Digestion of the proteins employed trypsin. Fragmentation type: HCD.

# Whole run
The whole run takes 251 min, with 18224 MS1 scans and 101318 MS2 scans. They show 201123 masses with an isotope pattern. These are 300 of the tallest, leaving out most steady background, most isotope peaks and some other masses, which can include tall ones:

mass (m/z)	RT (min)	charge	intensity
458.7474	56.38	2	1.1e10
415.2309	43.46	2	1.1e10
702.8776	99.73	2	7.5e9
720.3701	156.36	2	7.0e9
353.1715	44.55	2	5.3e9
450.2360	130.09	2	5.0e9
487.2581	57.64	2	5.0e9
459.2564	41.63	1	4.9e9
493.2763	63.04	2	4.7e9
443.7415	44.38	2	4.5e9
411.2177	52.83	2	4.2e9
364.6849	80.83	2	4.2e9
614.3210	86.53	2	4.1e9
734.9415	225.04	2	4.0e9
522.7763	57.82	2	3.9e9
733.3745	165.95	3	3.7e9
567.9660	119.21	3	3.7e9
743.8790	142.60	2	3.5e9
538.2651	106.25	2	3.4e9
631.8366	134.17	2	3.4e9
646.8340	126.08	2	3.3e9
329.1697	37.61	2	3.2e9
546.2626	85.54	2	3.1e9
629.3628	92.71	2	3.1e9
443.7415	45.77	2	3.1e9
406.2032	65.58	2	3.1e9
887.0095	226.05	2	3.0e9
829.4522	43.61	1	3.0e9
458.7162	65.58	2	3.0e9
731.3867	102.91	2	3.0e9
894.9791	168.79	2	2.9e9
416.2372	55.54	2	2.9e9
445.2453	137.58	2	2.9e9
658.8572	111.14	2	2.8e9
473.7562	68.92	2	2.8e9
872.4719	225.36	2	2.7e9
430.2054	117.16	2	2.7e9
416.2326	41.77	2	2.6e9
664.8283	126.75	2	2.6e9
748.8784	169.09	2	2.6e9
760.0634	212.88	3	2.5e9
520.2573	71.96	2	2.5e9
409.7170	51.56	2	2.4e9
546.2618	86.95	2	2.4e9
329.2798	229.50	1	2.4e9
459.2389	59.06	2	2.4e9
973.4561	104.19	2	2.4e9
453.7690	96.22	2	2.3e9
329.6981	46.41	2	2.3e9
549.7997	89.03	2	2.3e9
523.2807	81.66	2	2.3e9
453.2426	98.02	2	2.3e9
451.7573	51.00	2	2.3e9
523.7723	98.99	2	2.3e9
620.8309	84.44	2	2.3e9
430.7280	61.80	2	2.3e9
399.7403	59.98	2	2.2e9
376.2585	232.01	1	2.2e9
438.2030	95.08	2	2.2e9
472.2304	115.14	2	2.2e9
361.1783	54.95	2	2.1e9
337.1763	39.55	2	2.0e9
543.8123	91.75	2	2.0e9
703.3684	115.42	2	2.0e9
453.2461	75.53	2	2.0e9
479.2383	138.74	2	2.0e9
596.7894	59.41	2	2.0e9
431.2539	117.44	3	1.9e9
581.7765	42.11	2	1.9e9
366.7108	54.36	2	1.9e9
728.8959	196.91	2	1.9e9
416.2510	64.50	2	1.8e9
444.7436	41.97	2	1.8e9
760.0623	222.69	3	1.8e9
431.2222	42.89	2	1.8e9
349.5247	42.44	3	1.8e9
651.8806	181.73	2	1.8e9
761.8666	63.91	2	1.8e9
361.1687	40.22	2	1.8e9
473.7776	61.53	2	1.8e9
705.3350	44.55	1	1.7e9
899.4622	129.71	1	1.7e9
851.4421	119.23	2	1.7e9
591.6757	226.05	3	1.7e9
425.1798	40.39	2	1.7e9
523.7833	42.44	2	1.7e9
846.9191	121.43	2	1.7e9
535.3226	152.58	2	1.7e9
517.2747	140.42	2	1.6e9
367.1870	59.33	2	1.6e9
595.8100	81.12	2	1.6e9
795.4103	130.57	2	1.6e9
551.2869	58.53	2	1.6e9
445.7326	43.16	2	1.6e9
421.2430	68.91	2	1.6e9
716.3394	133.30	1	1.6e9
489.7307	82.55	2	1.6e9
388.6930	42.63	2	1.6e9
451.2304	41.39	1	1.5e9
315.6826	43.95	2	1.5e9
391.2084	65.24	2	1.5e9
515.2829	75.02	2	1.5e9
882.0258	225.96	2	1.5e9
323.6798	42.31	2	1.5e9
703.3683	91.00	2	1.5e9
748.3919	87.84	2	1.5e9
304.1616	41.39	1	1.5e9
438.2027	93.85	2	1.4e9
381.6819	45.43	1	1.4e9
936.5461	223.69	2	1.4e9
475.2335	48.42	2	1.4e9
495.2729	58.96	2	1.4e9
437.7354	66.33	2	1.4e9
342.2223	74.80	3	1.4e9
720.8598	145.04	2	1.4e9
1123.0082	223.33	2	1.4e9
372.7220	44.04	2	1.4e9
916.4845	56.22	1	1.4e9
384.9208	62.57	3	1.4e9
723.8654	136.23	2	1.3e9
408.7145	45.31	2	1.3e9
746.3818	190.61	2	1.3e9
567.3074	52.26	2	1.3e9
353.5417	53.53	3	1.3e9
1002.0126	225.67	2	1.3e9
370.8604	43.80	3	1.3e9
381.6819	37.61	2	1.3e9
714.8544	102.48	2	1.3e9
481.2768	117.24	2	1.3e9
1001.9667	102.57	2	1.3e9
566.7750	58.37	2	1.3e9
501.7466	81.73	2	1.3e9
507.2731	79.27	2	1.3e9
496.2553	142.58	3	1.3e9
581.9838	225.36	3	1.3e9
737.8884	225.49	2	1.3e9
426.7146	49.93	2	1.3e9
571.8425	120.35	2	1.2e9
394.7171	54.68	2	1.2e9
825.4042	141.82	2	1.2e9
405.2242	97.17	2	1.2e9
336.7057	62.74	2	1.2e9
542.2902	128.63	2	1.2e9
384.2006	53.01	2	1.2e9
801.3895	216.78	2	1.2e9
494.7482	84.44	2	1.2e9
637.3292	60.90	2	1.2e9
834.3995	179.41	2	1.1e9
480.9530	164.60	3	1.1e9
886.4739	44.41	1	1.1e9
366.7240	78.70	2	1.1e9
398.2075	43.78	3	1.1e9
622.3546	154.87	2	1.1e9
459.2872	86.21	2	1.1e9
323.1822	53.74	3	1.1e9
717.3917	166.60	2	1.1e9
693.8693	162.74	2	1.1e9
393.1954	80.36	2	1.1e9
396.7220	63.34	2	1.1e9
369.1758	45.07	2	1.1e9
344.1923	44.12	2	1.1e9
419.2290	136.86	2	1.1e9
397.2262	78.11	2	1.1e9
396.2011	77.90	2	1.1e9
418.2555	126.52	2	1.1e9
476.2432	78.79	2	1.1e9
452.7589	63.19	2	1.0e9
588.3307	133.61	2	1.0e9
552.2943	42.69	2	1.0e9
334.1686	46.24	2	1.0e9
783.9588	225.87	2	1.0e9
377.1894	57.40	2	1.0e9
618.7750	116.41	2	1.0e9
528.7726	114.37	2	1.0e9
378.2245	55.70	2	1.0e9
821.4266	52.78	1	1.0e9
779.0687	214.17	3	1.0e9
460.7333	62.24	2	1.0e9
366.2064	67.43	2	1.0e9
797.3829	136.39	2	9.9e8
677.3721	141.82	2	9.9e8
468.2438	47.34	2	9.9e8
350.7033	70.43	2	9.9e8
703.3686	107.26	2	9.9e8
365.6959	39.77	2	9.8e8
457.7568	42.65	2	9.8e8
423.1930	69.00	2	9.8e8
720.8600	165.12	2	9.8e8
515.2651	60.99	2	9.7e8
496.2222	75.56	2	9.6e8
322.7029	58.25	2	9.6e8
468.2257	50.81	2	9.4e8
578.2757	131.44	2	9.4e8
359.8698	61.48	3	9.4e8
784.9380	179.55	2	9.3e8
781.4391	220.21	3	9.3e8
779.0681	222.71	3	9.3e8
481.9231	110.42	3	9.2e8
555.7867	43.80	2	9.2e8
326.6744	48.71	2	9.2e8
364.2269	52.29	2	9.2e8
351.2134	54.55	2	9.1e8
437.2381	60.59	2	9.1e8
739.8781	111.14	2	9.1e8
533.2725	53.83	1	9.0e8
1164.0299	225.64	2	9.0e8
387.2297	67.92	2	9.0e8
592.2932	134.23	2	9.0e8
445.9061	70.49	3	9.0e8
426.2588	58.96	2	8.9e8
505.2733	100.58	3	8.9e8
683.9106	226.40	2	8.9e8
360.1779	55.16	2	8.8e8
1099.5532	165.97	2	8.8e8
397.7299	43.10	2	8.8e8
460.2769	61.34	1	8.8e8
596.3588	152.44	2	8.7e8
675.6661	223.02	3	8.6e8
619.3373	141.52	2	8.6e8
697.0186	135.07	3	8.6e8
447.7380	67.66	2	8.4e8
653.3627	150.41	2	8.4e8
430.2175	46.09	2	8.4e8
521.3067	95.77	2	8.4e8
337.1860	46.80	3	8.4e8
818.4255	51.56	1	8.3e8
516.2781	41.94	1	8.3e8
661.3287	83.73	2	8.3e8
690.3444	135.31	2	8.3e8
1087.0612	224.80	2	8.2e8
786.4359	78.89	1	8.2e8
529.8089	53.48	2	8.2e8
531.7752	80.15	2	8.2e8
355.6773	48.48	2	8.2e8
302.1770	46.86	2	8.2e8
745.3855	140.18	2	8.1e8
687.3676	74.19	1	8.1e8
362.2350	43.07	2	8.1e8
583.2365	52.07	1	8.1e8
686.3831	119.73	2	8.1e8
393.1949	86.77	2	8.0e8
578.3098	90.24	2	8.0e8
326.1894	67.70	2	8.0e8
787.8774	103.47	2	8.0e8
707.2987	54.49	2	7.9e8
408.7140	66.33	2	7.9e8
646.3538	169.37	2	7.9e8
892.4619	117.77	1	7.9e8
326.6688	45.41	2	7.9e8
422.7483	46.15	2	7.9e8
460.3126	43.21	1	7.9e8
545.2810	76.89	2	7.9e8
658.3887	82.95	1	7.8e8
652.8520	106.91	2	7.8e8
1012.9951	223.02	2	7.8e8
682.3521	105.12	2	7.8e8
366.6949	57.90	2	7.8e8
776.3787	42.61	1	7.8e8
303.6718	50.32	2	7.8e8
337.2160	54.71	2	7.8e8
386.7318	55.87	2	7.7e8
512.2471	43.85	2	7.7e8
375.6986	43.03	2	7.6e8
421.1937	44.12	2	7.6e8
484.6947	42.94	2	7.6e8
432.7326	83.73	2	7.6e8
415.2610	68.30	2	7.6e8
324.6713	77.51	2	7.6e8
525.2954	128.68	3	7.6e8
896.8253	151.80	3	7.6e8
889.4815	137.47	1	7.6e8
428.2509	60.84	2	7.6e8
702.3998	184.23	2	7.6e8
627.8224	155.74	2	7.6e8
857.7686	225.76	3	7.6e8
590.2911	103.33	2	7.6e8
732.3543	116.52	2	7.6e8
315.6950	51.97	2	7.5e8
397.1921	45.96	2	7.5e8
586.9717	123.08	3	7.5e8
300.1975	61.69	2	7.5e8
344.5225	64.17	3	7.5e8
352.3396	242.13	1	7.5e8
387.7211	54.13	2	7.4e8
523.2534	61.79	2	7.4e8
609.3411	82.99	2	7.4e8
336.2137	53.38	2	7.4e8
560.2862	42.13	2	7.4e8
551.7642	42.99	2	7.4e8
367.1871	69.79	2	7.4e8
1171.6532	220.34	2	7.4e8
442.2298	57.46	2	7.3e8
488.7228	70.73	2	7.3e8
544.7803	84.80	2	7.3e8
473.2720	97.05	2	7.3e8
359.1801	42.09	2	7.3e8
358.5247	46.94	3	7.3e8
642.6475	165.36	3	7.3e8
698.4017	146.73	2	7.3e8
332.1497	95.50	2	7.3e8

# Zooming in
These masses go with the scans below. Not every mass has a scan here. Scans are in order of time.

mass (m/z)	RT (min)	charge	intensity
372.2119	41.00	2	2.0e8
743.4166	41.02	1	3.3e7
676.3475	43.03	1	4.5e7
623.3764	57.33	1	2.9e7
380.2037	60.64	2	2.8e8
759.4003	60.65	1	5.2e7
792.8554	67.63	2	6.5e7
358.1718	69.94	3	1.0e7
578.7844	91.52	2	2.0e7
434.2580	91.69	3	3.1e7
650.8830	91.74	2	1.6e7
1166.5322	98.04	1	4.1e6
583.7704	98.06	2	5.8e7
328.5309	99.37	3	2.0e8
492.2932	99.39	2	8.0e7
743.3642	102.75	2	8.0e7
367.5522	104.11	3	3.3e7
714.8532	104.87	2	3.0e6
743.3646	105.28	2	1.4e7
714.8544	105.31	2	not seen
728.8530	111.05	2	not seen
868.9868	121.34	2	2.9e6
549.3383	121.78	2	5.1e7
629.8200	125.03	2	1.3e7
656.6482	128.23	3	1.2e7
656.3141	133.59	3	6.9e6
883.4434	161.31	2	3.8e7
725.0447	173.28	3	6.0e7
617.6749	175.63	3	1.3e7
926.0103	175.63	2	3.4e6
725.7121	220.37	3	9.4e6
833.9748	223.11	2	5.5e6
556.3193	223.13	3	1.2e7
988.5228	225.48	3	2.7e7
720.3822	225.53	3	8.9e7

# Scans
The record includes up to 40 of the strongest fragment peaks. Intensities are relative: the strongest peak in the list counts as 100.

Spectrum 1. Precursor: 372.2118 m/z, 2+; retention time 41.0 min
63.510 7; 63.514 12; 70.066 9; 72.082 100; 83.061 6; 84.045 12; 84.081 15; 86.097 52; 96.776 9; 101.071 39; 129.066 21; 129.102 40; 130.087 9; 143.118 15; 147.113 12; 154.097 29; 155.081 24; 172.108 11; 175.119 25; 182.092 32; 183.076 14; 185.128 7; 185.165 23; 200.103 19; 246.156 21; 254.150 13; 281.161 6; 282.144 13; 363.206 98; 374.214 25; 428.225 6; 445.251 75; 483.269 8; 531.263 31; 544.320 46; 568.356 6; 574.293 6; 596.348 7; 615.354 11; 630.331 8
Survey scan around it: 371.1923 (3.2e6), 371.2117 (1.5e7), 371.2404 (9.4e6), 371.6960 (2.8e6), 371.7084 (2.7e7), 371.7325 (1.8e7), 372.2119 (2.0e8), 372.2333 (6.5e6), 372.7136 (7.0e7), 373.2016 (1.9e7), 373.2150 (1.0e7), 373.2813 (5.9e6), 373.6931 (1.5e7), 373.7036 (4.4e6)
Proposed sequence: QAVAQAR (99%)
Fragment matches:
- immonium V, 72.08
- immonium Q-NH3, 84.05
- a1, 101.07
- a2, 172.11
- y1, 175.12
- b2-H2O, 182.09
- b2-NH3, 183.08
- b2, 200.10
- y2, 246.16
- b3-H2O, 281.16
- b3-NH3, 282.14
- parent-H2O++, 363.21
- y3, 374.21
- y4-NH3, 428.23
- y4, 445.25
- y5, 544.32
- y6, 615.35

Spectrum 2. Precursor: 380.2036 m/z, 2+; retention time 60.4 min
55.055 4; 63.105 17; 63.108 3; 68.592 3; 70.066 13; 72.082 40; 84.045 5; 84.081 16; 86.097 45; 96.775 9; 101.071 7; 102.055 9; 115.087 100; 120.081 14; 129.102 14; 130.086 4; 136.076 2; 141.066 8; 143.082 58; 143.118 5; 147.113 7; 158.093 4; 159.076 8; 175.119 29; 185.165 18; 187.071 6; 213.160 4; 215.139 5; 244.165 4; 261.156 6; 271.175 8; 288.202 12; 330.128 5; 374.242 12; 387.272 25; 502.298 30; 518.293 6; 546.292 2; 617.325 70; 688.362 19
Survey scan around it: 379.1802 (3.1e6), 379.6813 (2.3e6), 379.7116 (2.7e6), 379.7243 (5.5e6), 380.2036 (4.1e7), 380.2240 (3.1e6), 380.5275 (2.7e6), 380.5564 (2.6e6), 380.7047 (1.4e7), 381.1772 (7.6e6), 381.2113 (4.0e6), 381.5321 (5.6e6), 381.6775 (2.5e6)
Proposed sequence: AADDVLR (95%); else AADDVIR (5%)
Leucine and isoleucine cannot be told apart here.
Fragment matches, taking the likeliest candidate:
- immonium V, 72.08
- immonium L/I, 86.10
- a2, 115.09
- b2, 143.08
- y1-NH3, 158.09
- int. AD-CO, 159.08
- y1, 175.12
- int. VL-CO, 185.17
- int. AD, 187.07
- int. VL, 213.16
- y2-NH3, 271.18
- y2, 288.20
- int. DDV, 330.13
- y3, 387.27
- y4, 502.30
- y5, 617.33
- y6, 688.36

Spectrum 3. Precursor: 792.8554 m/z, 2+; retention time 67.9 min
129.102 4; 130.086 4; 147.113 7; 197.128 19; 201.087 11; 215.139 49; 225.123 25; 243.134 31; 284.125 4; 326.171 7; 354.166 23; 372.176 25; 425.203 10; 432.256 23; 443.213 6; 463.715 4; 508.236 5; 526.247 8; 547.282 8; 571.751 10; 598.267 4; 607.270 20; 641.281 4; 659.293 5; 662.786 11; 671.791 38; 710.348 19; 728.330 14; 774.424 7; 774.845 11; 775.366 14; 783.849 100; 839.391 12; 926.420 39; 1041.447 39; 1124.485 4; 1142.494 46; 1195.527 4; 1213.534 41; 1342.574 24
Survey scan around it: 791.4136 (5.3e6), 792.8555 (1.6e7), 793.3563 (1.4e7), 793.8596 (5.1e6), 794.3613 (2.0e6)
Proposed sequence: unknown

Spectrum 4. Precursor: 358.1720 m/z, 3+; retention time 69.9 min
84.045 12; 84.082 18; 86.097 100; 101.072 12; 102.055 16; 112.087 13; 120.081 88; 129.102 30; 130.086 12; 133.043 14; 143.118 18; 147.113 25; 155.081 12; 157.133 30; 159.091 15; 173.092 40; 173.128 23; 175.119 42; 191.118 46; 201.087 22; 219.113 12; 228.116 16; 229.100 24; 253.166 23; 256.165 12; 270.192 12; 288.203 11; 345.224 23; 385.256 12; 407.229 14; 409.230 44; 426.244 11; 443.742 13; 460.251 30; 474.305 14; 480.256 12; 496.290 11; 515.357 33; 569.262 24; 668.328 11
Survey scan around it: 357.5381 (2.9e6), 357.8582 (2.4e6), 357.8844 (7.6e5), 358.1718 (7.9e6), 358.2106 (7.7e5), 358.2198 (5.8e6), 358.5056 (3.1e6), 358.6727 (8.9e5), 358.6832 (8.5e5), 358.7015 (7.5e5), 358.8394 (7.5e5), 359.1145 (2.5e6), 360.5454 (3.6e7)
Proposed sequence: AFADVC(cam)PHR (99%)
Fragment matches:
- immonium R-NH3, 112.09
- immonium F, 120.08
- immonium C(cam), 133.04
- y1, 175.12
- a2, 191.12
- b2, 219.11
- y3, 409.23
- y4, 569.26
- y5, 668.33

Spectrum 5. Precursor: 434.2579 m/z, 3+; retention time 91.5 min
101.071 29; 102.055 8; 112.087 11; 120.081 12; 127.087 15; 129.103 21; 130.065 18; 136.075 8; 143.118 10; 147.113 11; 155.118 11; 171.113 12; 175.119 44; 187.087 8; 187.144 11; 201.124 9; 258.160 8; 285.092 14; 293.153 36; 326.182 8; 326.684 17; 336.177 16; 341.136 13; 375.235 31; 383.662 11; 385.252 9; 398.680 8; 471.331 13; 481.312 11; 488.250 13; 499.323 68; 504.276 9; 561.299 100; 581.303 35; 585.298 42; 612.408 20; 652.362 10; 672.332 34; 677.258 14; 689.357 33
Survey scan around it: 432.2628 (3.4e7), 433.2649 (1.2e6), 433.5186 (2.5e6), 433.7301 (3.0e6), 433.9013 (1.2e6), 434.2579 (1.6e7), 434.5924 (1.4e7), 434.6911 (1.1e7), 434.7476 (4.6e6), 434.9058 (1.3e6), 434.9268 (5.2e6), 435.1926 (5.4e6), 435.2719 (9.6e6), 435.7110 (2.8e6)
Proposed sequence: KVTVAIQGESLR (99%)
Fragment matches:
- immonium Q, 101.07
- immonium E, 102.06
- immonium R-NH3, 112.09
- int. VA-CO, 143.12
- int. VA, 171.11
- y1, 175.12
- int. VT, 201.12
- y6-H2O++, 336.18
- y3, 375.24
- a5, 471.33
- b5-H2O, 481.31
- b5, 499.32
- y4, 504.28
- y5, 561.30
- b6, 612.41
- y6-NH3, 672.33
- y6, 689.36

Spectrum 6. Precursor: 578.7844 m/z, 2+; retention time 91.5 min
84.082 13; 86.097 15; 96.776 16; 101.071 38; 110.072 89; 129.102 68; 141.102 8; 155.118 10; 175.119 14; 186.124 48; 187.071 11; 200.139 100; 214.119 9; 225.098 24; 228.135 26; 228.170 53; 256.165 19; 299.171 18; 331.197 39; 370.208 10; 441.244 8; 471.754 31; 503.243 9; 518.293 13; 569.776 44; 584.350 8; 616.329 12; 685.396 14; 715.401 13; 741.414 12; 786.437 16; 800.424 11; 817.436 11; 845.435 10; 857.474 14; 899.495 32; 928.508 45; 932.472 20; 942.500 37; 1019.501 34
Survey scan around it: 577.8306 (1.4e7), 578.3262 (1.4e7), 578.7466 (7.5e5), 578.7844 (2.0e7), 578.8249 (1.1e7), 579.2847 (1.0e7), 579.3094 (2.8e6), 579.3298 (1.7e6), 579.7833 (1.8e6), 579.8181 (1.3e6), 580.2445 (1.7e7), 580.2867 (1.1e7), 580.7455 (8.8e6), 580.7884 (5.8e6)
Proposed sequence: HSDAIDE(me)LSR (65%)
Fragment matches:
- immonium L/I, 86.10
- immonium H, 110.07
- y1, 175.12
- b2, 225.10
- y4, 518.29
- parent-H2O++, 569.78
- y7, 817.44
- y8, 932.47
- y9, 1019.50

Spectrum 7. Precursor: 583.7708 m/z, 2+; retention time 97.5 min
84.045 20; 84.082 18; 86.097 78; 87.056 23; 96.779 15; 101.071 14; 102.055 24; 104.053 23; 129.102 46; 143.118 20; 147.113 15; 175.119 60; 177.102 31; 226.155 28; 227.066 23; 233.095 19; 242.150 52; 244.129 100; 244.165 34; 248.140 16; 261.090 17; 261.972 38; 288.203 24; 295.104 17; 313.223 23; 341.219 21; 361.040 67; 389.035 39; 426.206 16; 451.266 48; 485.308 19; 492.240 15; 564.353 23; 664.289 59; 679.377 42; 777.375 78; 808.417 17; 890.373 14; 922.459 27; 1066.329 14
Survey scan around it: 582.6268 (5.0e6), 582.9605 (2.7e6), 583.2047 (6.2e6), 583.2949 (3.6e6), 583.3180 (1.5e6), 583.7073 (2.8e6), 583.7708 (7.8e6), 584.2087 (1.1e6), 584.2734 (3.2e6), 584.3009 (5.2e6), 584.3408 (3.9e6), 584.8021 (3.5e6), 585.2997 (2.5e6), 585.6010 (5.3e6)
Proposed sequence: EDGGEDIYIR (99%)
Fragment matches:
- immonium E-H2O, 84.05
- immonium L/I, 86.10
- a1, 102.06
- y1, 175.12
- b2-H2O, 227.07
- y2, 288.20
- y3, 451.27
- y4, 564.35
- y5, 679.38
- y6, 808.42
- y8, 922.46

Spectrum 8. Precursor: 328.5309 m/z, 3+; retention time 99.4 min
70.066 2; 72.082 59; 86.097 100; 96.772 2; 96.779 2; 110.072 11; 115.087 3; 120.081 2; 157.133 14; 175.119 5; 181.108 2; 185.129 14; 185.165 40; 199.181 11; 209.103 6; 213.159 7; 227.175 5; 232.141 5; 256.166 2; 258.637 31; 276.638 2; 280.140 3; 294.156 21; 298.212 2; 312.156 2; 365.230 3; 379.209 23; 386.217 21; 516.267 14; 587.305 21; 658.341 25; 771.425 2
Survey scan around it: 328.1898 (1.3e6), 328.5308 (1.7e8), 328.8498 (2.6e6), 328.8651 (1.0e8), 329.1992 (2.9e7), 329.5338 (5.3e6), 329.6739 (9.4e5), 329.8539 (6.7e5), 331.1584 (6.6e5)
Proposed sequence: VLLAAHFGR (99%)
Fragment matches:
- immonium V, 72.08
- immonium L/I, 86.10
- immonium H, 110.07
- immonium F, 120.08
- int. LA-CO, 157.13
- y1, 175.12
- int. AH-CO, 181.11
- int. LA, 185.13
- a2, 185.17
- int. LL-CO, 199.18
- int. AH, 209.10
- b2, 213.16
- int. LL, 227.18
- y2, 232.14
- int. LAA, 256.17
- y4++, 258.64
- int. AAH, 280.14
- y5++, 294.16
- int. LLA, 298.21
- y3, 379.21
- y7++, 386.22
- y4, 516.27
- y5, 587.31
- y6, 658.34
- y7, 771.43

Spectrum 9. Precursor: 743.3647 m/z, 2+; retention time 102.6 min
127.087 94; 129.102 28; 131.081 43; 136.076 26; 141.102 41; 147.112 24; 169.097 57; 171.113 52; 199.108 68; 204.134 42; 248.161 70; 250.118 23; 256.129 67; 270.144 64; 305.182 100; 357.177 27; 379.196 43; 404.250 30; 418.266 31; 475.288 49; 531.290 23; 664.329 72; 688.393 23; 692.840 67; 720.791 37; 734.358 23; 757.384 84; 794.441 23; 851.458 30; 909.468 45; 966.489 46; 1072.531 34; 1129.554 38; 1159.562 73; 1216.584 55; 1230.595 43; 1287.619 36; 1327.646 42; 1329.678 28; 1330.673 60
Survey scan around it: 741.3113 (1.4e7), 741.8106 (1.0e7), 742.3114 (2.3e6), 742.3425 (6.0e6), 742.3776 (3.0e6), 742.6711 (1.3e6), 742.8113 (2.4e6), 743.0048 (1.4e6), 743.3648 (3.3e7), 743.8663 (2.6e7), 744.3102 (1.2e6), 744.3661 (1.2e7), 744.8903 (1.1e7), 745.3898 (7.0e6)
Proposed sequence: no confident match

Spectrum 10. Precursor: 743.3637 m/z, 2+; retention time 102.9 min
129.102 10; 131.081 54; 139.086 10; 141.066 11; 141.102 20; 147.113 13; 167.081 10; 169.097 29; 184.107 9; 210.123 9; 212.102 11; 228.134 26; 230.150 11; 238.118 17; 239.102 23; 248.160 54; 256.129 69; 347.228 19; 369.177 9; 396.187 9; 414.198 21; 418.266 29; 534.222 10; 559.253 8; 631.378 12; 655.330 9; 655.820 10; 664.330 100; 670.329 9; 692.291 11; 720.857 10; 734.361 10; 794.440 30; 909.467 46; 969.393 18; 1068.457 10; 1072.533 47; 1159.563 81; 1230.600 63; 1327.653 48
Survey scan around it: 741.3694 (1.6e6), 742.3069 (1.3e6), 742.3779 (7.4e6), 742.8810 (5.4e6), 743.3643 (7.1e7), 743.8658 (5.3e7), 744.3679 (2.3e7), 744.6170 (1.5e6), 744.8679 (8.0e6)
Proposed sequence: (cam)-TPASYDYNVAVTK (80%)
Fragment matches:
- y1-H2O, 129.10
- a1, 131.08
- int. PA-CO, 141.10
- y1, 147.11
- int. PA, 169.10
- a2, 228.13
- y2-H2O, 230.15
- b2-H2O, 238.12
- y2, 248.16
- b2, 256.13
- y3, 347.23
- b4-H2O, 396.19
- b4, 414.20
- y4, 418.27
- int. PASYD, 534.22
- b5-H2O, 559.25
- y6, 631.38
- y12-H2O++, 655.33
- y12-NH3++, 655.82
- y12++, 664.33
- b6, 692.29
- parent-H2O++, 734.36
- y7, 794.44
- y8, 909.47
- b8, 969.39
- b9, 1068.46
- y9, 1072.53
- y10, 1159.56
- y11, 1230.60
- y12, 1327.65

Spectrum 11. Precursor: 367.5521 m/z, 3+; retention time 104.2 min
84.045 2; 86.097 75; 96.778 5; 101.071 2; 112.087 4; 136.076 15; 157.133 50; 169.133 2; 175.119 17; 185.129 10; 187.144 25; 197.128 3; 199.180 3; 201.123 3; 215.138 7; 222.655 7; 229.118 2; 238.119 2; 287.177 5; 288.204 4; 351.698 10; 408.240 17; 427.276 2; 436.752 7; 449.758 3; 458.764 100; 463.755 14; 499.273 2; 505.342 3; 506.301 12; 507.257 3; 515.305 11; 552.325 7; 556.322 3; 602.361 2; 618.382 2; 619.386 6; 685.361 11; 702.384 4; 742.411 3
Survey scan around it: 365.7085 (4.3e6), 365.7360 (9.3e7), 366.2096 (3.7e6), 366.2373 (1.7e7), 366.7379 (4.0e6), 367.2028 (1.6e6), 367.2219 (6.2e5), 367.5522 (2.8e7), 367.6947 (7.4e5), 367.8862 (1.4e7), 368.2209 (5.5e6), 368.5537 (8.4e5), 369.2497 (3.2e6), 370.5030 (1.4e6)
Proposed sequence: ALTIEELRR (99%)
Fragment matches:
- immonium E-H2O, 84.05
- immonium L/I, 86.10
- immonium R-NH3, 112.09
- a2, 157.13
- y1, 175.12
- b2, 185.13
- int. LT-CO, 187.14
- int. LT-H2O, 197.13
- int. LT, 215.14
- y3++, 222.66
- y4++, 287.18
- y5++, 351.70
- y6++, 408.24
- y3-NH3, 427.28
- y7-H2O++, 449.76
- y7++, 458.76
- y8-H2O++, 506.30
- y8++, 515.31
- y4-NH3, 556.32
- y5-NH3, 685.36
- y5, 702.38

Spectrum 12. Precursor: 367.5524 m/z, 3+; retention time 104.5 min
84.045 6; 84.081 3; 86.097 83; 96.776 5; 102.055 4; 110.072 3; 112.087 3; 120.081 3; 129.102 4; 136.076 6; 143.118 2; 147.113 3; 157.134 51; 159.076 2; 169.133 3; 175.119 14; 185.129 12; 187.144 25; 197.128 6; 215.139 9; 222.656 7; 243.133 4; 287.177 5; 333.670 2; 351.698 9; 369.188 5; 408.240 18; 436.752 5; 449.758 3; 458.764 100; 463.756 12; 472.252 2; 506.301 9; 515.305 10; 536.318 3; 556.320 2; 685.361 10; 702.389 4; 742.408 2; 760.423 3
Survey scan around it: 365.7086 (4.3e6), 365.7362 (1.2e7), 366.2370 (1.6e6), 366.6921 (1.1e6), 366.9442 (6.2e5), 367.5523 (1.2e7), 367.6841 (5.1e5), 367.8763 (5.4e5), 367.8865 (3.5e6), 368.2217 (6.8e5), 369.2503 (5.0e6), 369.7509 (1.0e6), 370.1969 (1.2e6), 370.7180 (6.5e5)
Same precursor as scan 11 and at about the same time. Recurring here: that scan's y1, y3++, y4++, y5, y5++, y6++, y7++ and y8++.
Proposed sequence: ALTIEELRR (99%)
Fragment matches:
- immonium E-H2O, 84.05
- immonium L/I, 86.10
- immonium E, 102.06
- immonium R-NH3, 112.09
- a2, 157.13
- y1, 175.12
- b2, 185.13
- int. LT-CO, 187.14
- int. LT-H2O, 197.13
- int. LT, 215.14
- y3++, 222.66
- int. IE, 243.13
- y4++, 287.18
- y5++, 351.70
- y6++, 408.24
- y7-H2O++, 449.76
- y7++, 458.76
- y8-H2O++, 506.30
- y8++, 515.31
- y4-NH3, 556.32
- y5-NH3, 685.36
- y5, 702.39

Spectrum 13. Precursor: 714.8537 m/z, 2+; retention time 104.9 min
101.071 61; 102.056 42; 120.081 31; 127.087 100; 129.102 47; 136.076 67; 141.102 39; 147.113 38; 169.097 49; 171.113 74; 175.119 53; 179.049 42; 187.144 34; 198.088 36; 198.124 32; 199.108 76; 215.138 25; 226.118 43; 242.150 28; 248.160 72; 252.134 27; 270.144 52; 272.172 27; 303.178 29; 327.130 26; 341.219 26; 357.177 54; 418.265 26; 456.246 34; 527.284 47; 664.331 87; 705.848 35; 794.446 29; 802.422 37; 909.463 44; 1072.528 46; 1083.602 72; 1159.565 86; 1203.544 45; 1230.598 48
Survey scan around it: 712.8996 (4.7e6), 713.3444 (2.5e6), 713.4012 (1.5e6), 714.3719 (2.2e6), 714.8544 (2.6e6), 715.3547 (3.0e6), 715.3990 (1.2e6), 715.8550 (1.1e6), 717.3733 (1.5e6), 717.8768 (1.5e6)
Proposed sequence: TPASYDYNVAVTK (99%)
Fragment matches:
- y1-H2O, 129.10
- immonium Y, 136.08
- int. PA-CO, 141.10
- y1, 147.11
- int. PA, 169.10
- a2, 171.11
- b2, 199.11
- a3, 242.15
- y2, 248.16
- b3-H2O, 252.13
- b3, 270.14
- b4, 357.18
- y4, 418.27
- y12++, 664.33
- parent-H2O++, 705.85
- y7, 794.45
- y8, 909.46
- y9, 1072.53
- y10, 1159.57
- y11, 1230.60

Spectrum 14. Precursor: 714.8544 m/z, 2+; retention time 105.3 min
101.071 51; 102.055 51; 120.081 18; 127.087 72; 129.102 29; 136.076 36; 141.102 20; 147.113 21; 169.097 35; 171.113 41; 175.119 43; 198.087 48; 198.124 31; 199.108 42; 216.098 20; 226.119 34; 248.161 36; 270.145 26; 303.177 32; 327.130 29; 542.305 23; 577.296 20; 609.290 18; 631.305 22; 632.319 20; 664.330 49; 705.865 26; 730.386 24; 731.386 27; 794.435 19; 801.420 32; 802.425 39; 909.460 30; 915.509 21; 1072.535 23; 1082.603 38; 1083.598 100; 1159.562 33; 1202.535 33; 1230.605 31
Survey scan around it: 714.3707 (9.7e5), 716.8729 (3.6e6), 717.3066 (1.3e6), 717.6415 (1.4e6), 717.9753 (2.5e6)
Same precursor as scan 13 and at about the same time. Recurring here: scan 13's y1, y2, y7, y8, y9, y10, y11 and y12++.
Proposed sequence: TPASYDYNVAVTK (99%)
Fragment matches:
- y1-H2O, 129.10
- immonium Y, 136.08
- y1, 147.11
- a2, 171.11
- b2, 199.11
- y2, 248.16
- b3, 270.15
- y12++, 664.33
- y7, 794.44
- y8, 909.46
- y9, 1072.54
- y10, 1159.56
- y11, 1230.61

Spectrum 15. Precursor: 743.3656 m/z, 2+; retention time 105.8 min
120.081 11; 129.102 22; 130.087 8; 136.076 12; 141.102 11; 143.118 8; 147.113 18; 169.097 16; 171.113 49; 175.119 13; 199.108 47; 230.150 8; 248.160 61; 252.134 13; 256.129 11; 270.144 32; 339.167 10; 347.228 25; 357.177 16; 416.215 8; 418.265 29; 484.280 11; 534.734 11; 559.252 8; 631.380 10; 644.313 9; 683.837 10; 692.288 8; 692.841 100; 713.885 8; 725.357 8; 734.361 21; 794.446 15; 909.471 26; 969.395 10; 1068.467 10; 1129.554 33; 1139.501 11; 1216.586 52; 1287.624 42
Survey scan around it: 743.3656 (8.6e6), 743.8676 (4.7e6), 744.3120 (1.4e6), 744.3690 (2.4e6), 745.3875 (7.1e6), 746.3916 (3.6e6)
Proposed sequence: unidentified

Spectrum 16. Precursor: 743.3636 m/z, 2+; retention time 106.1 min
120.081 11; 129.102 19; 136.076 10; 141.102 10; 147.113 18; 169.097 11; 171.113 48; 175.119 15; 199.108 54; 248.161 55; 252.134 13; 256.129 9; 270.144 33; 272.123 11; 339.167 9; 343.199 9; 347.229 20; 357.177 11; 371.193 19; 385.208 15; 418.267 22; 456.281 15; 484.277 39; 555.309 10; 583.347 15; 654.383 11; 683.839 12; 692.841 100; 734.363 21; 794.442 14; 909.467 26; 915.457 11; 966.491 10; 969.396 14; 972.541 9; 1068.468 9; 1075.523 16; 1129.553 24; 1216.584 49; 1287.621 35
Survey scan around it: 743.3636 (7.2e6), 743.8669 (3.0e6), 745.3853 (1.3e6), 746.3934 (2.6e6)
Relative to scan 14, the neutral mass is about 57.02 Da heavier. The peaks in common include that scan's b2, b3, y1, y2 and y7. Moved by the same mass, divided by the ion's charge: that scan's y8 to 966.49, y9 to 1129.55, y10 to 1216.58, y11 to 1287.62, y12++ to 692.84.
Proposed sequence: TPASYD(cam)YNVAVTK (70%)
Fragment matches:
- y1-H2O, 129.10
- immonium Y, 136.08
- int. PA-CO, 141.10
- y1, 147.11
- int. PA, 169.10
- a2, 171.11
- b2, 199.11
- y2, 248.16
- b3-H2O, 252.13
- int. PAS, 256.13
- b3, 270.14
- b4-H2O, 339.17
- y3, 347.23
- b4, 357.18
- y4, 418.27
- y12-H2O++, 683.84
- y12++, 692.84
- parent-H2O++, 734.36
- y7, 794.44
- y8, 966.49
- b8, 969.40
- b9, 1068.47
- y9, 1129.55
- y10, 1216.58
- y11, 1287.62

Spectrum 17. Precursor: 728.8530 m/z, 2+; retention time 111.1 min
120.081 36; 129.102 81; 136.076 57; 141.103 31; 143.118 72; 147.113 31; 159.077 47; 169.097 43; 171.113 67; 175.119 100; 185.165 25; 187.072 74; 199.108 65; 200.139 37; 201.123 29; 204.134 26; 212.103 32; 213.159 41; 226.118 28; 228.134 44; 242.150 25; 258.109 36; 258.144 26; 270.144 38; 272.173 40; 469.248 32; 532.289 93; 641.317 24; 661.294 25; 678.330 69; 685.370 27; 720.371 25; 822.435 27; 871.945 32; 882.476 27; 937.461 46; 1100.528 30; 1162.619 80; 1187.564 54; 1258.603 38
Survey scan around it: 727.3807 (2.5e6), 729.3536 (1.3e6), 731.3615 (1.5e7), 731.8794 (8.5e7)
Against scan 14, this peptide measures about 28.00 Da heavier. Recurring here: scan 14's b2, b3 and y1. Moved by the same mass: scan 14's y7 to 822.44, y8 to 937.46, y9 to 1100.53, y10 to 1187.56, y11 to 1258.60.
Proposed sequence: TPASYDYNVAVT(fo)K (90%)
Fragment matches:
- y1-H2O, 129.10
- immonium Y, 136.08
- y1, 147.11
- a2, 171.11
- b2, 199.11
- a3, 242.15
- y2-H2O, 258.14
- b3, 270.14
- y12++, 678.33
- y7, 822.44
- y8, 937.46
- y9, 1100.53
- y10, 1187.56
- y11, 1258.60

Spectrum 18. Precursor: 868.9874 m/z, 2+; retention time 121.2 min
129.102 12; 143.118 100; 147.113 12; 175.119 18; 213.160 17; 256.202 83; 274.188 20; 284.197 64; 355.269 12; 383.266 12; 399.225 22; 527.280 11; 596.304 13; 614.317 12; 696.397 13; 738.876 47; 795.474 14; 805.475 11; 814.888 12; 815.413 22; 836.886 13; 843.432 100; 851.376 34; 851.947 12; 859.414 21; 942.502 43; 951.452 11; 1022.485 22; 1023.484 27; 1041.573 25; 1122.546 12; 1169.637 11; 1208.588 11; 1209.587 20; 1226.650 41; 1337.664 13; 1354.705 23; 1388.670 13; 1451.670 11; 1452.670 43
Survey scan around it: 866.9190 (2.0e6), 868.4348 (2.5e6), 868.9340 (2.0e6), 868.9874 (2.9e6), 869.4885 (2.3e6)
Proposed sequence: VLAVQGQVVPATNADVR (99%)
Fragment matches:
- y1, 175.12
- b2, 213.16
- a3, 256.20
- y2, 274.19
- b3, 284.20
- a4, 355.27
- b4, 383.27
- b8, 795.47
- y8, 843.43
- y9, 942.50
- y10, 1041.57
- y11, 1169.64
- y12, 1226.65
- y13, 1354.71

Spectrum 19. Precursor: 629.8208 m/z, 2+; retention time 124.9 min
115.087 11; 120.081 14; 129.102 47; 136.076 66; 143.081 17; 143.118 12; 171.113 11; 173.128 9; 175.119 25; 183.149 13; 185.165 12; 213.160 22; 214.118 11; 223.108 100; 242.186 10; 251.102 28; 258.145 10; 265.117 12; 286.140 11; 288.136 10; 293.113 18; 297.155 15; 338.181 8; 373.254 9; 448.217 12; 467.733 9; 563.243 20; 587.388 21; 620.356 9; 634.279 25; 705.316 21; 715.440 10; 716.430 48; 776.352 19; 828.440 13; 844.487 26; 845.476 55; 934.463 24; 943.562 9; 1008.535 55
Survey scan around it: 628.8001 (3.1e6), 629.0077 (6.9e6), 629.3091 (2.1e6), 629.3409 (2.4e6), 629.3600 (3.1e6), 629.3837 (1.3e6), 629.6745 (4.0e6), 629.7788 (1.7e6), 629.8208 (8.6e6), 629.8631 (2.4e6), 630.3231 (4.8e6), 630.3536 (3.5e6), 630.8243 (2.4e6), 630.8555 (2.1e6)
Proposed sequence: SYYEETLVVR (99%)
Fragment matches:
- immonium Y, 136.08
- y1, 175.12
- int. LV-CO, 185.17
- int. LV, 213.16
- a2, 223.11
- b2, 251.10
- int. YE-CO, 265.12
- int. YE, 293.11
- y3, 373.25
- y5, 587.39
- y6, 716.43
- y7-NH3, 828.44
- y7, 845.48
- y8, 1008.54

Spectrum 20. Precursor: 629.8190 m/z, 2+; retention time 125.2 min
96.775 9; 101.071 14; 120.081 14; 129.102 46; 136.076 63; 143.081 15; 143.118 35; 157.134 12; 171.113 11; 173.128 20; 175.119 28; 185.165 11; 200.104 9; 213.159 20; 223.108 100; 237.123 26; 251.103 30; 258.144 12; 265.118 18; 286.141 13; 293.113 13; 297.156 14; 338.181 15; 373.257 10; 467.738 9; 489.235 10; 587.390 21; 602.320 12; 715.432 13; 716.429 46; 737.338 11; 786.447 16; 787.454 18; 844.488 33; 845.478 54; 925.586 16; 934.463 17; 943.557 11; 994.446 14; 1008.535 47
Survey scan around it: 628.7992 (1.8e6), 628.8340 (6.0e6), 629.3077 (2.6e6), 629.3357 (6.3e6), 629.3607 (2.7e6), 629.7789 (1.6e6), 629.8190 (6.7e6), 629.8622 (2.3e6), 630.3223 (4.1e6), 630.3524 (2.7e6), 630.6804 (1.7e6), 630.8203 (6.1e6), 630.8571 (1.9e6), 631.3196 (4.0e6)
Same precursor as scan 19 and at about the same time. Recurring here: that scan's b2, y1, y3, y5, y6, y7 and y8.
Proposed sequence: SYYEETLVVR (99%)
Fragment matches:
- immonium Y, 136.08
- y1, 175.12
- int. LV-CO, 185.17
- int. LV, 213.16
- a2, 223.11
- b2, 251.10
- int. YE-CO, 265.12
- int. YE, 293.11
- y3, 373.26
- y5, 587.39
- y6, 716.43
- y7, 845.48
- y8, 1008.54

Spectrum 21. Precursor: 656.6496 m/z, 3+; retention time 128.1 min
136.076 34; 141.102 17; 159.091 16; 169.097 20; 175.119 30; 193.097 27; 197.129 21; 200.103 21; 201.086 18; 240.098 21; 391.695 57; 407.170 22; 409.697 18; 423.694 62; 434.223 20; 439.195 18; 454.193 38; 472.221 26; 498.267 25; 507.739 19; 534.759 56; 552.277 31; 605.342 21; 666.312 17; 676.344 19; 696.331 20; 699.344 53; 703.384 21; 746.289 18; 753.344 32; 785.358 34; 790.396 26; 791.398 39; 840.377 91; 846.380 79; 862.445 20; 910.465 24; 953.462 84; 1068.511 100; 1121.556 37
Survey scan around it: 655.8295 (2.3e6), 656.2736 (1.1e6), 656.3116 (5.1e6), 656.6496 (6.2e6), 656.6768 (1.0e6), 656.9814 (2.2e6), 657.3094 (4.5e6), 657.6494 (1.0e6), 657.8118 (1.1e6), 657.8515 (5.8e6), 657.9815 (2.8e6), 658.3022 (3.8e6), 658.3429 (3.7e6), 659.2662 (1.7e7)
Proposed sequence: ATHEIFM(ox)PALSSTMTEGK picked at isotope +1 (99%)
Fragment matches:
- int. PA-CO, 141.10
- int. PA, 169.10
- b7++, 423.69
- y4, 434.22
- b4, 439.20
- b8++, 472.22
- b9++, 507.74
- b5, 552.28
- y6, 666.31
- b6, 699.34
- y7, 753.34
- y8, 840.38
- b7, 846.38
- y9, 953.46
- y11, 1121.56

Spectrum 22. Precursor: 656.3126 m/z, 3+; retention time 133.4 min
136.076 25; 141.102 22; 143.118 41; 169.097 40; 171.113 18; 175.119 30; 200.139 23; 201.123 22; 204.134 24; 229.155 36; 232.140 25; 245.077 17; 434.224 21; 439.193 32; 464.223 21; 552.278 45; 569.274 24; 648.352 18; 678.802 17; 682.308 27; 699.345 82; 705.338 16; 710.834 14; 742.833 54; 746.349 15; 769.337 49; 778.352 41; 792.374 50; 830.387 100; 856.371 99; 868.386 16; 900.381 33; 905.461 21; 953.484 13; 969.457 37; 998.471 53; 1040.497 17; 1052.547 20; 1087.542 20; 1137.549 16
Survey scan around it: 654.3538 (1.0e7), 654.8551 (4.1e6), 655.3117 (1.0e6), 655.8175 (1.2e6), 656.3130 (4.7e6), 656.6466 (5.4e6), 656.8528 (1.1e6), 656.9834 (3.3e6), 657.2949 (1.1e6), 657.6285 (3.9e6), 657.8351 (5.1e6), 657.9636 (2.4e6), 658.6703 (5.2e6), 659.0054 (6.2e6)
Proposed sequence: ATHEIFMPALSSTM(ox)TEGK (99%)
Fragment matches:
- int. PA-CO, 141.10
- int. PA, 169.10
- int. LS, 201.12
- y2, 204.13
- y4, 434.22
- b4, 439.19
- b8++, 464.22
- b5, 552.28
- y11++, 569.27
- y6, 682.31
- b6, 699.35
- y7-CH4SO, 705.34
- y7, 769.34
- y8-CH4SO, 792.37
- b7, 830.39
- y8, 856.37
- y9-CH4SO, 905.46
- y9, 969.46
- b9, 998.47
- y10, 1040.50
- y11, 1137.55

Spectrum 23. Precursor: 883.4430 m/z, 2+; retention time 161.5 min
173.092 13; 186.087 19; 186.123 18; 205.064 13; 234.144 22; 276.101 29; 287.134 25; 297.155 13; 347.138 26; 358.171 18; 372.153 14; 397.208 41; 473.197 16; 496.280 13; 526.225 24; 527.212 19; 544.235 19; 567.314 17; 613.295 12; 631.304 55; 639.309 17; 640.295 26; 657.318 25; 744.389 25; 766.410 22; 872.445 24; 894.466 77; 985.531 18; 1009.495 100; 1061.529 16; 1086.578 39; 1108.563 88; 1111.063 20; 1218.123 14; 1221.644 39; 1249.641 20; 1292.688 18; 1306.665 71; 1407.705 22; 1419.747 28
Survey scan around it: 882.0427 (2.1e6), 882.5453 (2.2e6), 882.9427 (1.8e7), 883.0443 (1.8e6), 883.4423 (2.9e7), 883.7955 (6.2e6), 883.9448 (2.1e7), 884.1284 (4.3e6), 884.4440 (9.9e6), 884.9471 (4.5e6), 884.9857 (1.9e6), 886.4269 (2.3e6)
Proposed sequence: GM(ox)AALGYTLQLPTEER (95%)
Fragment matches:
- b2, 205.06
- b3, 276.10
- y2-NH3, 287.13
- b4, 347.14
- y5-H2O, 613.30
- y5, 631.30
- y6, 744.39
- y7, 872.45
- y8, 985.53
- y9, 1086.58
- y10, 1249.64
- y11, 1306.67
- y12, 1419.75

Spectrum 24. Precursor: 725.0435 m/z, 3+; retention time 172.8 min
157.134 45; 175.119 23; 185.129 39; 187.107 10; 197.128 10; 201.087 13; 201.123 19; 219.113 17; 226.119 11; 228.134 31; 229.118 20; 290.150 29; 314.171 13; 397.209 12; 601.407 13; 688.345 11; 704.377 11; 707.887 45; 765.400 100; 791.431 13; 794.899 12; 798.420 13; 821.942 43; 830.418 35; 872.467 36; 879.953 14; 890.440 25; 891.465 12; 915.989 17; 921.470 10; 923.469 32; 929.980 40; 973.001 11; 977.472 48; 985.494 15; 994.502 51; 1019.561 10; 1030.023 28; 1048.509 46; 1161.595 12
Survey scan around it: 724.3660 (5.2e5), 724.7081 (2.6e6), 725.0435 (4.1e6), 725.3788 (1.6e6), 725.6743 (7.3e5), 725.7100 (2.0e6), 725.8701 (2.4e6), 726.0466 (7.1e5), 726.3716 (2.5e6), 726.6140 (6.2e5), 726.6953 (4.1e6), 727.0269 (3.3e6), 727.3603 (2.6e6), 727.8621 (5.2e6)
Proposed sequence: LDVSVANVVAQAMKEWAT(fo)GR (30%)
Fragment matches:
- y1, 175.12
- a2, 201.12
- b2, 229.12
- b4-H2O, 397.21
- y12++, 688.35
- y14++, 794.90
- y15++, 830.42
- y16++, 879.95
- y17++, 923.47
- y18++, 973.00

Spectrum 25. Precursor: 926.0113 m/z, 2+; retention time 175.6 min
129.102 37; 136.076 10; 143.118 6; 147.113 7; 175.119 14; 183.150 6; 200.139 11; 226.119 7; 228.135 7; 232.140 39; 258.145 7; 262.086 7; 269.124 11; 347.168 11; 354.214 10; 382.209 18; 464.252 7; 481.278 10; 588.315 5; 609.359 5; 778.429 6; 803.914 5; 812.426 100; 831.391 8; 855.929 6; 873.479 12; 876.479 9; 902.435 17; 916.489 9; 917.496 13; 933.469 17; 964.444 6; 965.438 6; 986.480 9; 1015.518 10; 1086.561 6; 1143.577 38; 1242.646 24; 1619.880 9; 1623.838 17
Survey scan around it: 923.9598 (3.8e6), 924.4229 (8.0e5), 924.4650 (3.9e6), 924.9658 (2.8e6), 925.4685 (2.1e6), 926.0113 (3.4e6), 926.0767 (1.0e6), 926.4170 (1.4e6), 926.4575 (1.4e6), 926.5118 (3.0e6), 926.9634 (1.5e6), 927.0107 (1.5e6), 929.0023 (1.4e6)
Proposed sequence: VKPGNIVGAIANES(fo)GLAGR (85%)
Fragment matches:
- y1, 175.12
- int. NI-CO, 200.14
- int. NI, 228.14
- y2, 232.14
- int. PGN, 269.12
- int. PGNI, 382.21
- int. PGNIV, 481.28
- y6, 588.32
- y17-NH3++, 803.91
- y17++, 812.43
- y8, 831.39
- y18++, 876.48
- y9, 902.44
- parent-NH3++, 917.50
- y10, 1015.52
- y11, 1086.56
- y12, 1143.58
- y13, 1242.65
- b17, 1619.88
- y17, 1623.84

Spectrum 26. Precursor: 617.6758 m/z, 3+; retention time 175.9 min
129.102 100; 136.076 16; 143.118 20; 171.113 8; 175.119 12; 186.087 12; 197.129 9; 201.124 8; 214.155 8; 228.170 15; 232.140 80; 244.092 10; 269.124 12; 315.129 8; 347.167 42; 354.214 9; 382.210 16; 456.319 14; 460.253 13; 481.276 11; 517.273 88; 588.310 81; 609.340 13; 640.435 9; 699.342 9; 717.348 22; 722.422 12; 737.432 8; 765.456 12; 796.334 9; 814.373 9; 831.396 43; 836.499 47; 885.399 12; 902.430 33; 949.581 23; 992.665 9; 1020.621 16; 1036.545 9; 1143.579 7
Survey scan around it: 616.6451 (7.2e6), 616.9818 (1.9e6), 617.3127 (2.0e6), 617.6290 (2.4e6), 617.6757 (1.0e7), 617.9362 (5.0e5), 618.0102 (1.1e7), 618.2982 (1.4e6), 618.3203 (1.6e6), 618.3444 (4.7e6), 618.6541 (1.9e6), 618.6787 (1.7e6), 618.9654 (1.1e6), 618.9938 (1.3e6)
Same neutral mass as scan 25, in a different charge state and at about the same time. Recurring here: that scan's y1, y2, y6, y8, y9 and y12.
Proposed sequence: VKPGNIVGAIANES(fo)GLAGR (85%)
Fragment matches:
- int. GL-CO, 143.12
- int. GL, 171.11
- y1, 175.12
- int. AN, 186.09
- b2, 228.17
- y2, 232.14
- int. NE, 244.09
- int. PGN, 269.12
- int. ANE, 315.13
- int. PGNI, 382.21
- int. PGNIV, 481.28
- y6, 588.31
- y7-H2O, 699.34
- y7, 717.35
- b8, 765.46
- y8-NH3, 814.37
- y8, 831.40
- b9, 836.50
- y9-NH3, 885.40
- y9, 902.43
- b10, 949.58
- b11, 1020.62
- y12, 1143.58

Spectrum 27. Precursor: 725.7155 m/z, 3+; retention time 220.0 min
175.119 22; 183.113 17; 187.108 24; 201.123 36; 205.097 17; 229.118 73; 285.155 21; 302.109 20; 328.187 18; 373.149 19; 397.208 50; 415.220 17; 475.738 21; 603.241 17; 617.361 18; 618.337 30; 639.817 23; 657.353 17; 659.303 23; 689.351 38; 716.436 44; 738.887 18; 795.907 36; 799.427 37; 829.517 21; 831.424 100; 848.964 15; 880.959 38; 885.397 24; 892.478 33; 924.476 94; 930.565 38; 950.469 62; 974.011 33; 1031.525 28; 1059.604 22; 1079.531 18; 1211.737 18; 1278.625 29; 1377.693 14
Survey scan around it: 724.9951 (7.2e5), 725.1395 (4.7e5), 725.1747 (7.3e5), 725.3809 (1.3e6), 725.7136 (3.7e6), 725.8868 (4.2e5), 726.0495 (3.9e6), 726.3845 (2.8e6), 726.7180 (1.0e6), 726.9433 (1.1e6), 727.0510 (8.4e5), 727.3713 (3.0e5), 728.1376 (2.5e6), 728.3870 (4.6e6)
Proposed sequence: LDVSVANVVAQAM(ox)KE(me)WATGR (60%); else LDVSVANVVAQAM(ox)K(me)EWATGR (20%)
The site of the modification is ambiguous.
Fragment matches, taking the likeliest candidate:
- y1, 175.12
- int. VS, 187.11
- a2, 201.12
- b2, 229.12
- int. VAN, 285.16
- b3, 328.19
- b4-H2O, 397.21
- b4, 415.22
- y11++, 639.82
- y12-CH4SO++, 657.35
- y12++, 689.35
- y13++, 738.89
- y14++, 795.91
- y15-CH4SO++, 799.43
- y15++, 831.42
- y16-CH4SO++, 848.96
- y16++, 880.96
- y17-CH4SO++, 892.48
- y17++, 924.48
- y18++, 974.01
- y19++, 1031.53
- y9, 1079.53
- y11, 1278.63
- y12, 1377.69

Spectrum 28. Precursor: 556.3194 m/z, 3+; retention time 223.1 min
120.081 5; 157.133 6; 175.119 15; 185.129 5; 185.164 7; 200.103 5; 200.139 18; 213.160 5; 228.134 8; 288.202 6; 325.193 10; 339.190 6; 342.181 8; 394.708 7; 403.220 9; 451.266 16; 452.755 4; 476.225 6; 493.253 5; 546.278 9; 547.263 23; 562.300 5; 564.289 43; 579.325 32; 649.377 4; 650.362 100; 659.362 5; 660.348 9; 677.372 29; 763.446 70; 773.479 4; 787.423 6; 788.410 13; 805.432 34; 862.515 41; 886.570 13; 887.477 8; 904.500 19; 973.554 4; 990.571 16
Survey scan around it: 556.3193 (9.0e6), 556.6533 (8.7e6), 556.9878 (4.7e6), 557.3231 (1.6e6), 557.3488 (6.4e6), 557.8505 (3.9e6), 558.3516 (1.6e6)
Proposed sequence: QHLNALQVIAQYLR (99%)
Fragment matches:
- int. AL-CO, 157.13
- y1, 175.12
- int. AL, 185.13
- int. VI-CO, 185.16
- int. AQ, 200.10
- int. LN-CO, 200.14
- int. VI, 213.16
- int. LN, 228.13
- y2, 288.20
- b6++, 339.19
- b7-NH3++, 394.71
- b7++, 403.22
- y3, 451.27
- b8++, 452.76
- b4-NH3, 476.23
- b4, 493.25
- b5-H2O, 546.28
- b5-NH3, 547.26
- y4-NH3, 562.30
- b5, 564.29
- y4, 579.33
- a6, 649.38
- y5, 650.36
- b6-H2O, 659.36
- b6-NH3, 660.35
- b6, 677.37
- y6, 763.45
- b7-H2O, 787.42
- b7-NH3, 788.41
- b7, 805.43
- y7, 862.52
- b8-NH3, 887.48
- b8, 904.50
- y8-NH3, 973.55
- y8, 990.57

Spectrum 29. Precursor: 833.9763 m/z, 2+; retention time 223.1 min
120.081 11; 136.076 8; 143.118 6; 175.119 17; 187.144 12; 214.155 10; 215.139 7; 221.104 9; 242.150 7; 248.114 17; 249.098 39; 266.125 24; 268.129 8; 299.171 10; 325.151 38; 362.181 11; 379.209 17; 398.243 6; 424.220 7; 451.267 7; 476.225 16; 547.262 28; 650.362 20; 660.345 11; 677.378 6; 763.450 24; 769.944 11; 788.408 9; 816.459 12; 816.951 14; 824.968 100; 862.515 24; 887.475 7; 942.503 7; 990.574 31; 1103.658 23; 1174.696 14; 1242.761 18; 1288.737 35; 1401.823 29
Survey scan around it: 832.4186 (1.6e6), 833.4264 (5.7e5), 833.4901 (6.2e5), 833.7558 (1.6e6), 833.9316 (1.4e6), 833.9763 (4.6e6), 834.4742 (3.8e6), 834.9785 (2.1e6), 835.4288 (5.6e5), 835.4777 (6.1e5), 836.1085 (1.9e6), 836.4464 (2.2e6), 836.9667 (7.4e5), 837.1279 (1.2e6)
Same neutral mass as scan 28, in a different charge state and at about the same time. Shared peaks include that scan's b6, y1, y3, y5, y6, y7 and y8.
Proposed sequence: QHLNALQVIAQYLR (99%)
Fragment matches:
- immonium Y, 136.08
- y1, 175.12
- int. LQ-CO, 214.16
- int. LQ, 242.15
- b2-H2O, 248.11
- b2-NH3, 249.10
- b2, 266.13
- int. LNA, 299.17
- b3-NH3, 362.18
- b3, 379.21
- y3, 451.27
- b4-NH3, 476.23
- b5-NH3, 547.26
- y5, 650.36
- b6-NH3, 660.35
- b6, 677.38
- y6, 763.45
- y13++, 769.94
- b7-NH3, 788.41
- parent-H2O++, 824.97
- y7, 862.52
- b8-NH3, 887.48
- y8, 990.57
- y9, 1103.66
- y10, 1174.70
- y11, 1288.74
- y12, 1401.82

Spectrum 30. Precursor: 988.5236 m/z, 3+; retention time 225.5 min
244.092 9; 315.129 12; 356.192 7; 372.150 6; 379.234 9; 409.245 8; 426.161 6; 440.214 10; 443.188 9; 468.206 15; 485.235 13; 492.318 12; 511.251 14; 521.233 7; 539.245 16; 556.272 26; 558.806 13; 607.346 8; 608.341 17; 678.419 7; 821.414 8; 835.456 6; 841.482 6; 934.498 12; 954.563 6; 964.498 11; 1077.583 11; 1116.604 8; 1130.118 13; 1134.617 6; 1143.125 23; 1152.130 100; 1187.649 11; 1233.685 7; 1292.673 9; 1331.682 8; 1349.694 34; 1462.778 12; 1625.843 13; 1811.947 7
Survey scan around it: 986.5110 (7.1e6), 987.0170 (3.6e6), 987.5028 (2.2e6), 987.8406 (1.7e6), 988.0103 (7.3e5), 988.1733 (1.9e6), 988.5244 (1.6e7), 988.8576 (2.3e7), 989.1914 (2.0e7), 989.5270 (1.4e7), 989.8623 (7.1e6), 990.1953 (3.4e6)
Proposed sequence: LGANEAPPAIISMYLGSQLEDVFRQIK picked at isotope +3 (40%); else LGANEAPPAIISMYLGSQ(deam)LEDVFRQIK picked at isotope +2 (10%); else LGANEAPPAIISMYLGSQLEDVFRQ(deam)IK picked at isotope +2 (10%)
A deamidated peptide is hard to tell from a heavier isotope of the unmodified one.
Fragment matches, taking the likeliest candidate:
- int. ANE, 315.13
- b4, 356.19
- int. GANE, 372.15
- int. PPAI, 379.23
- b5-NH3, 468.21
- b5, 485.24
- int. PPAII, 492.32
- b6-NH3, 539.25
- b6, 556.27
- b9, 821.41
- b10, 934.50
- b12-H2O, 1116.60
- b12, 1134.62

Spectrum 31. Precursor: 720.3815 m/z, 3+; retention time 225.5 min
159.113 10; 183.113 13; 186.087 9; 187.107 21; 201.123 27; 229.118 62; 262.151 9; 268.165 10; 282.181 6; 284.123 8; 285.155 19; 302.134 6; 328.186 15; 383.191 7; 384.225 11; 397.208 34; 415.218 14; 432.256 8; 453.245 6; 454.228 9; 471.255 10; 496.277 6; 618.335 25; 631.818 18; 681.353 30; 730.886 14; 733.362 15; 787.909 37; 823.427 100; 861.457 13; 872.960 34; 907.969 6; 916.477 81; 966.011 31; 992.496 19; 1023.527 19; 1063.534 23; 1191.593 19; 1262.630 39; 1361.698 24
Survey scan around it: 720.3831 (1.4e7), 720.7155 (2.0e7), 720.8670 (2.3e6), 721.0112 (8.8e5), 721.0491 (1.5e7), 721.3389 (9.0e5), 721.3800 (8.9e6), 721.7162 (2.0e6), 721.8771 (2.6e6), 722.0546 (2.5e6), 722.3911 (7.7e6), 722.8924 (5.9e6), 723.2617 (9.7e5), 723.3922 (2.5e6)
Proposed sequence: LDVSVANVVAQAMKE(me)WATGR (75%); else LDVSVANVVAQAMKEWATGR(me) (5%)
The site of the modification is ambiguous.
Fragment matches, taking the likeliest candidate:
- int. VS-CO, 159.11
- int. AN, 186.09
- int. VS, 187.11
- a2, 201.12
- b2, 229.12
- int. DVS-H2O, 284.12
- int. VAN, 285.16
- int. DVS, 302.13
- b3, 328.19
- int. VANV, 384.23
- b4-H2O, 397.21
- b4, 415.22
- b5-H2O, 496.28
- y11++, 631.82
- y12++, 681.35
- y13++, 730.89
- y6, 733.36
- y14++, 787.91
- y15++, 823.43
- y7, 861.46
- y16++, 872.96
- y17-NH3++, 907.97
- y17++, 916.48
- y18++, 966.01
- y8, 992.50
- y19++, 1023.53
- y9, 1063.53
- y10, 1191.59
- y11, 1262.63
- y12, 1361.70

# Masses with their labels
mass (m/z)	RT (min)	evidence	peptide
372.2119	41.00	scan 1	QAVAQAR
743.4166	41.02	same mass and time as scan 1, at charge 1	QAVAQAR
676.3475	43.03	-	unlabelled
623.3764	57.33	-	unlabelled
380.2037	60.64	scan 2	AADDVLR
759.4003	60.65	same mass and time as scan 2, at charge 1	AADDVLR
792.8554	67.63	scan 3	unlabelled
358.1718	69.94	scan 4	AFADVC(cam)PHR
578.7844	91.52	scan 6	HSDAIDE(me)LSR (uncertain)
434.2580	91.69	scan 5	KVTVAIQGESLR
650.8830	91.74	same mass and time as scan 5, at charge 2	KVTVAIQGESLR
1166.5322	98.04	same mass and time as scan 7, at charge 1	EDGGEDIYIR
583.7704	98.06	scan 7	EDGGEDIYIR
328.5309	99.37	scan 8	VLLAAHFGR
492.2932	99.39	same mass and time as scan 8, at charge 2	VLLAAHFGR
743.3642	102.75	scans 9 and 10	(cam)-TPASYDYNVAVTK (uncertain)
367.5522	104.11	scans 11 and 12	ALTIEELRR
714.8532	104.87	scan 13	TPASYDYNVAVTK
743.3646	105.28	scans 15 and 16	TPASYD(cam)YNVAVTK (uncertain)
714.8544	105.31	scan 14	TPASYDYNVAVTK
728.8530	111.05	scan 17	TPASYDYNVAVT(fo)K
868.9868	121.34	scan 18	VLAVQGQVVPATNADVR
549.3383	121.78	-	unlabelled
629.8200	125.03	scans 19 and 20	SYYEETLVVR
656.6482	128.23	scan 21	ATHEIFM(ox)PALSSTMTEGK picked at isotope +1
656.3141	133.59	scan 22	ATHEIFMPALSSTM(ox)TEGK
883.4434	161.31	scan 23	GM(ox)AALGYTLQLPTEER
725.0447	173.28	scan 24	LDVSVANVVAQAMKEWAT(fo)GR (only a guess)
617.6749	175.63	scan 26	VKPGNIVGAIANES(fo)GLAGR
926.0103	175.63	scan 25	VKPGNIVGAIANES(fo)GLAGR
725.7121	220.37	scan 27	LDVSVANVVAQAM(ox)KE(me)WATGR (uncertain)
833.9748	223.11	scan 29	QHLNALQVIAQYLR
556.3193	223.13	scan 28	QHLNALQVIAQYLR
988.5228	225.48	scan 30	LGANEAPPAIISMYLGSQLEDVFRQIK picked at isotope +3 (only a guess)
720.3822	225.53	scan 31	LDVSVANVVAQAMKE(me)WATGR (site uncertain)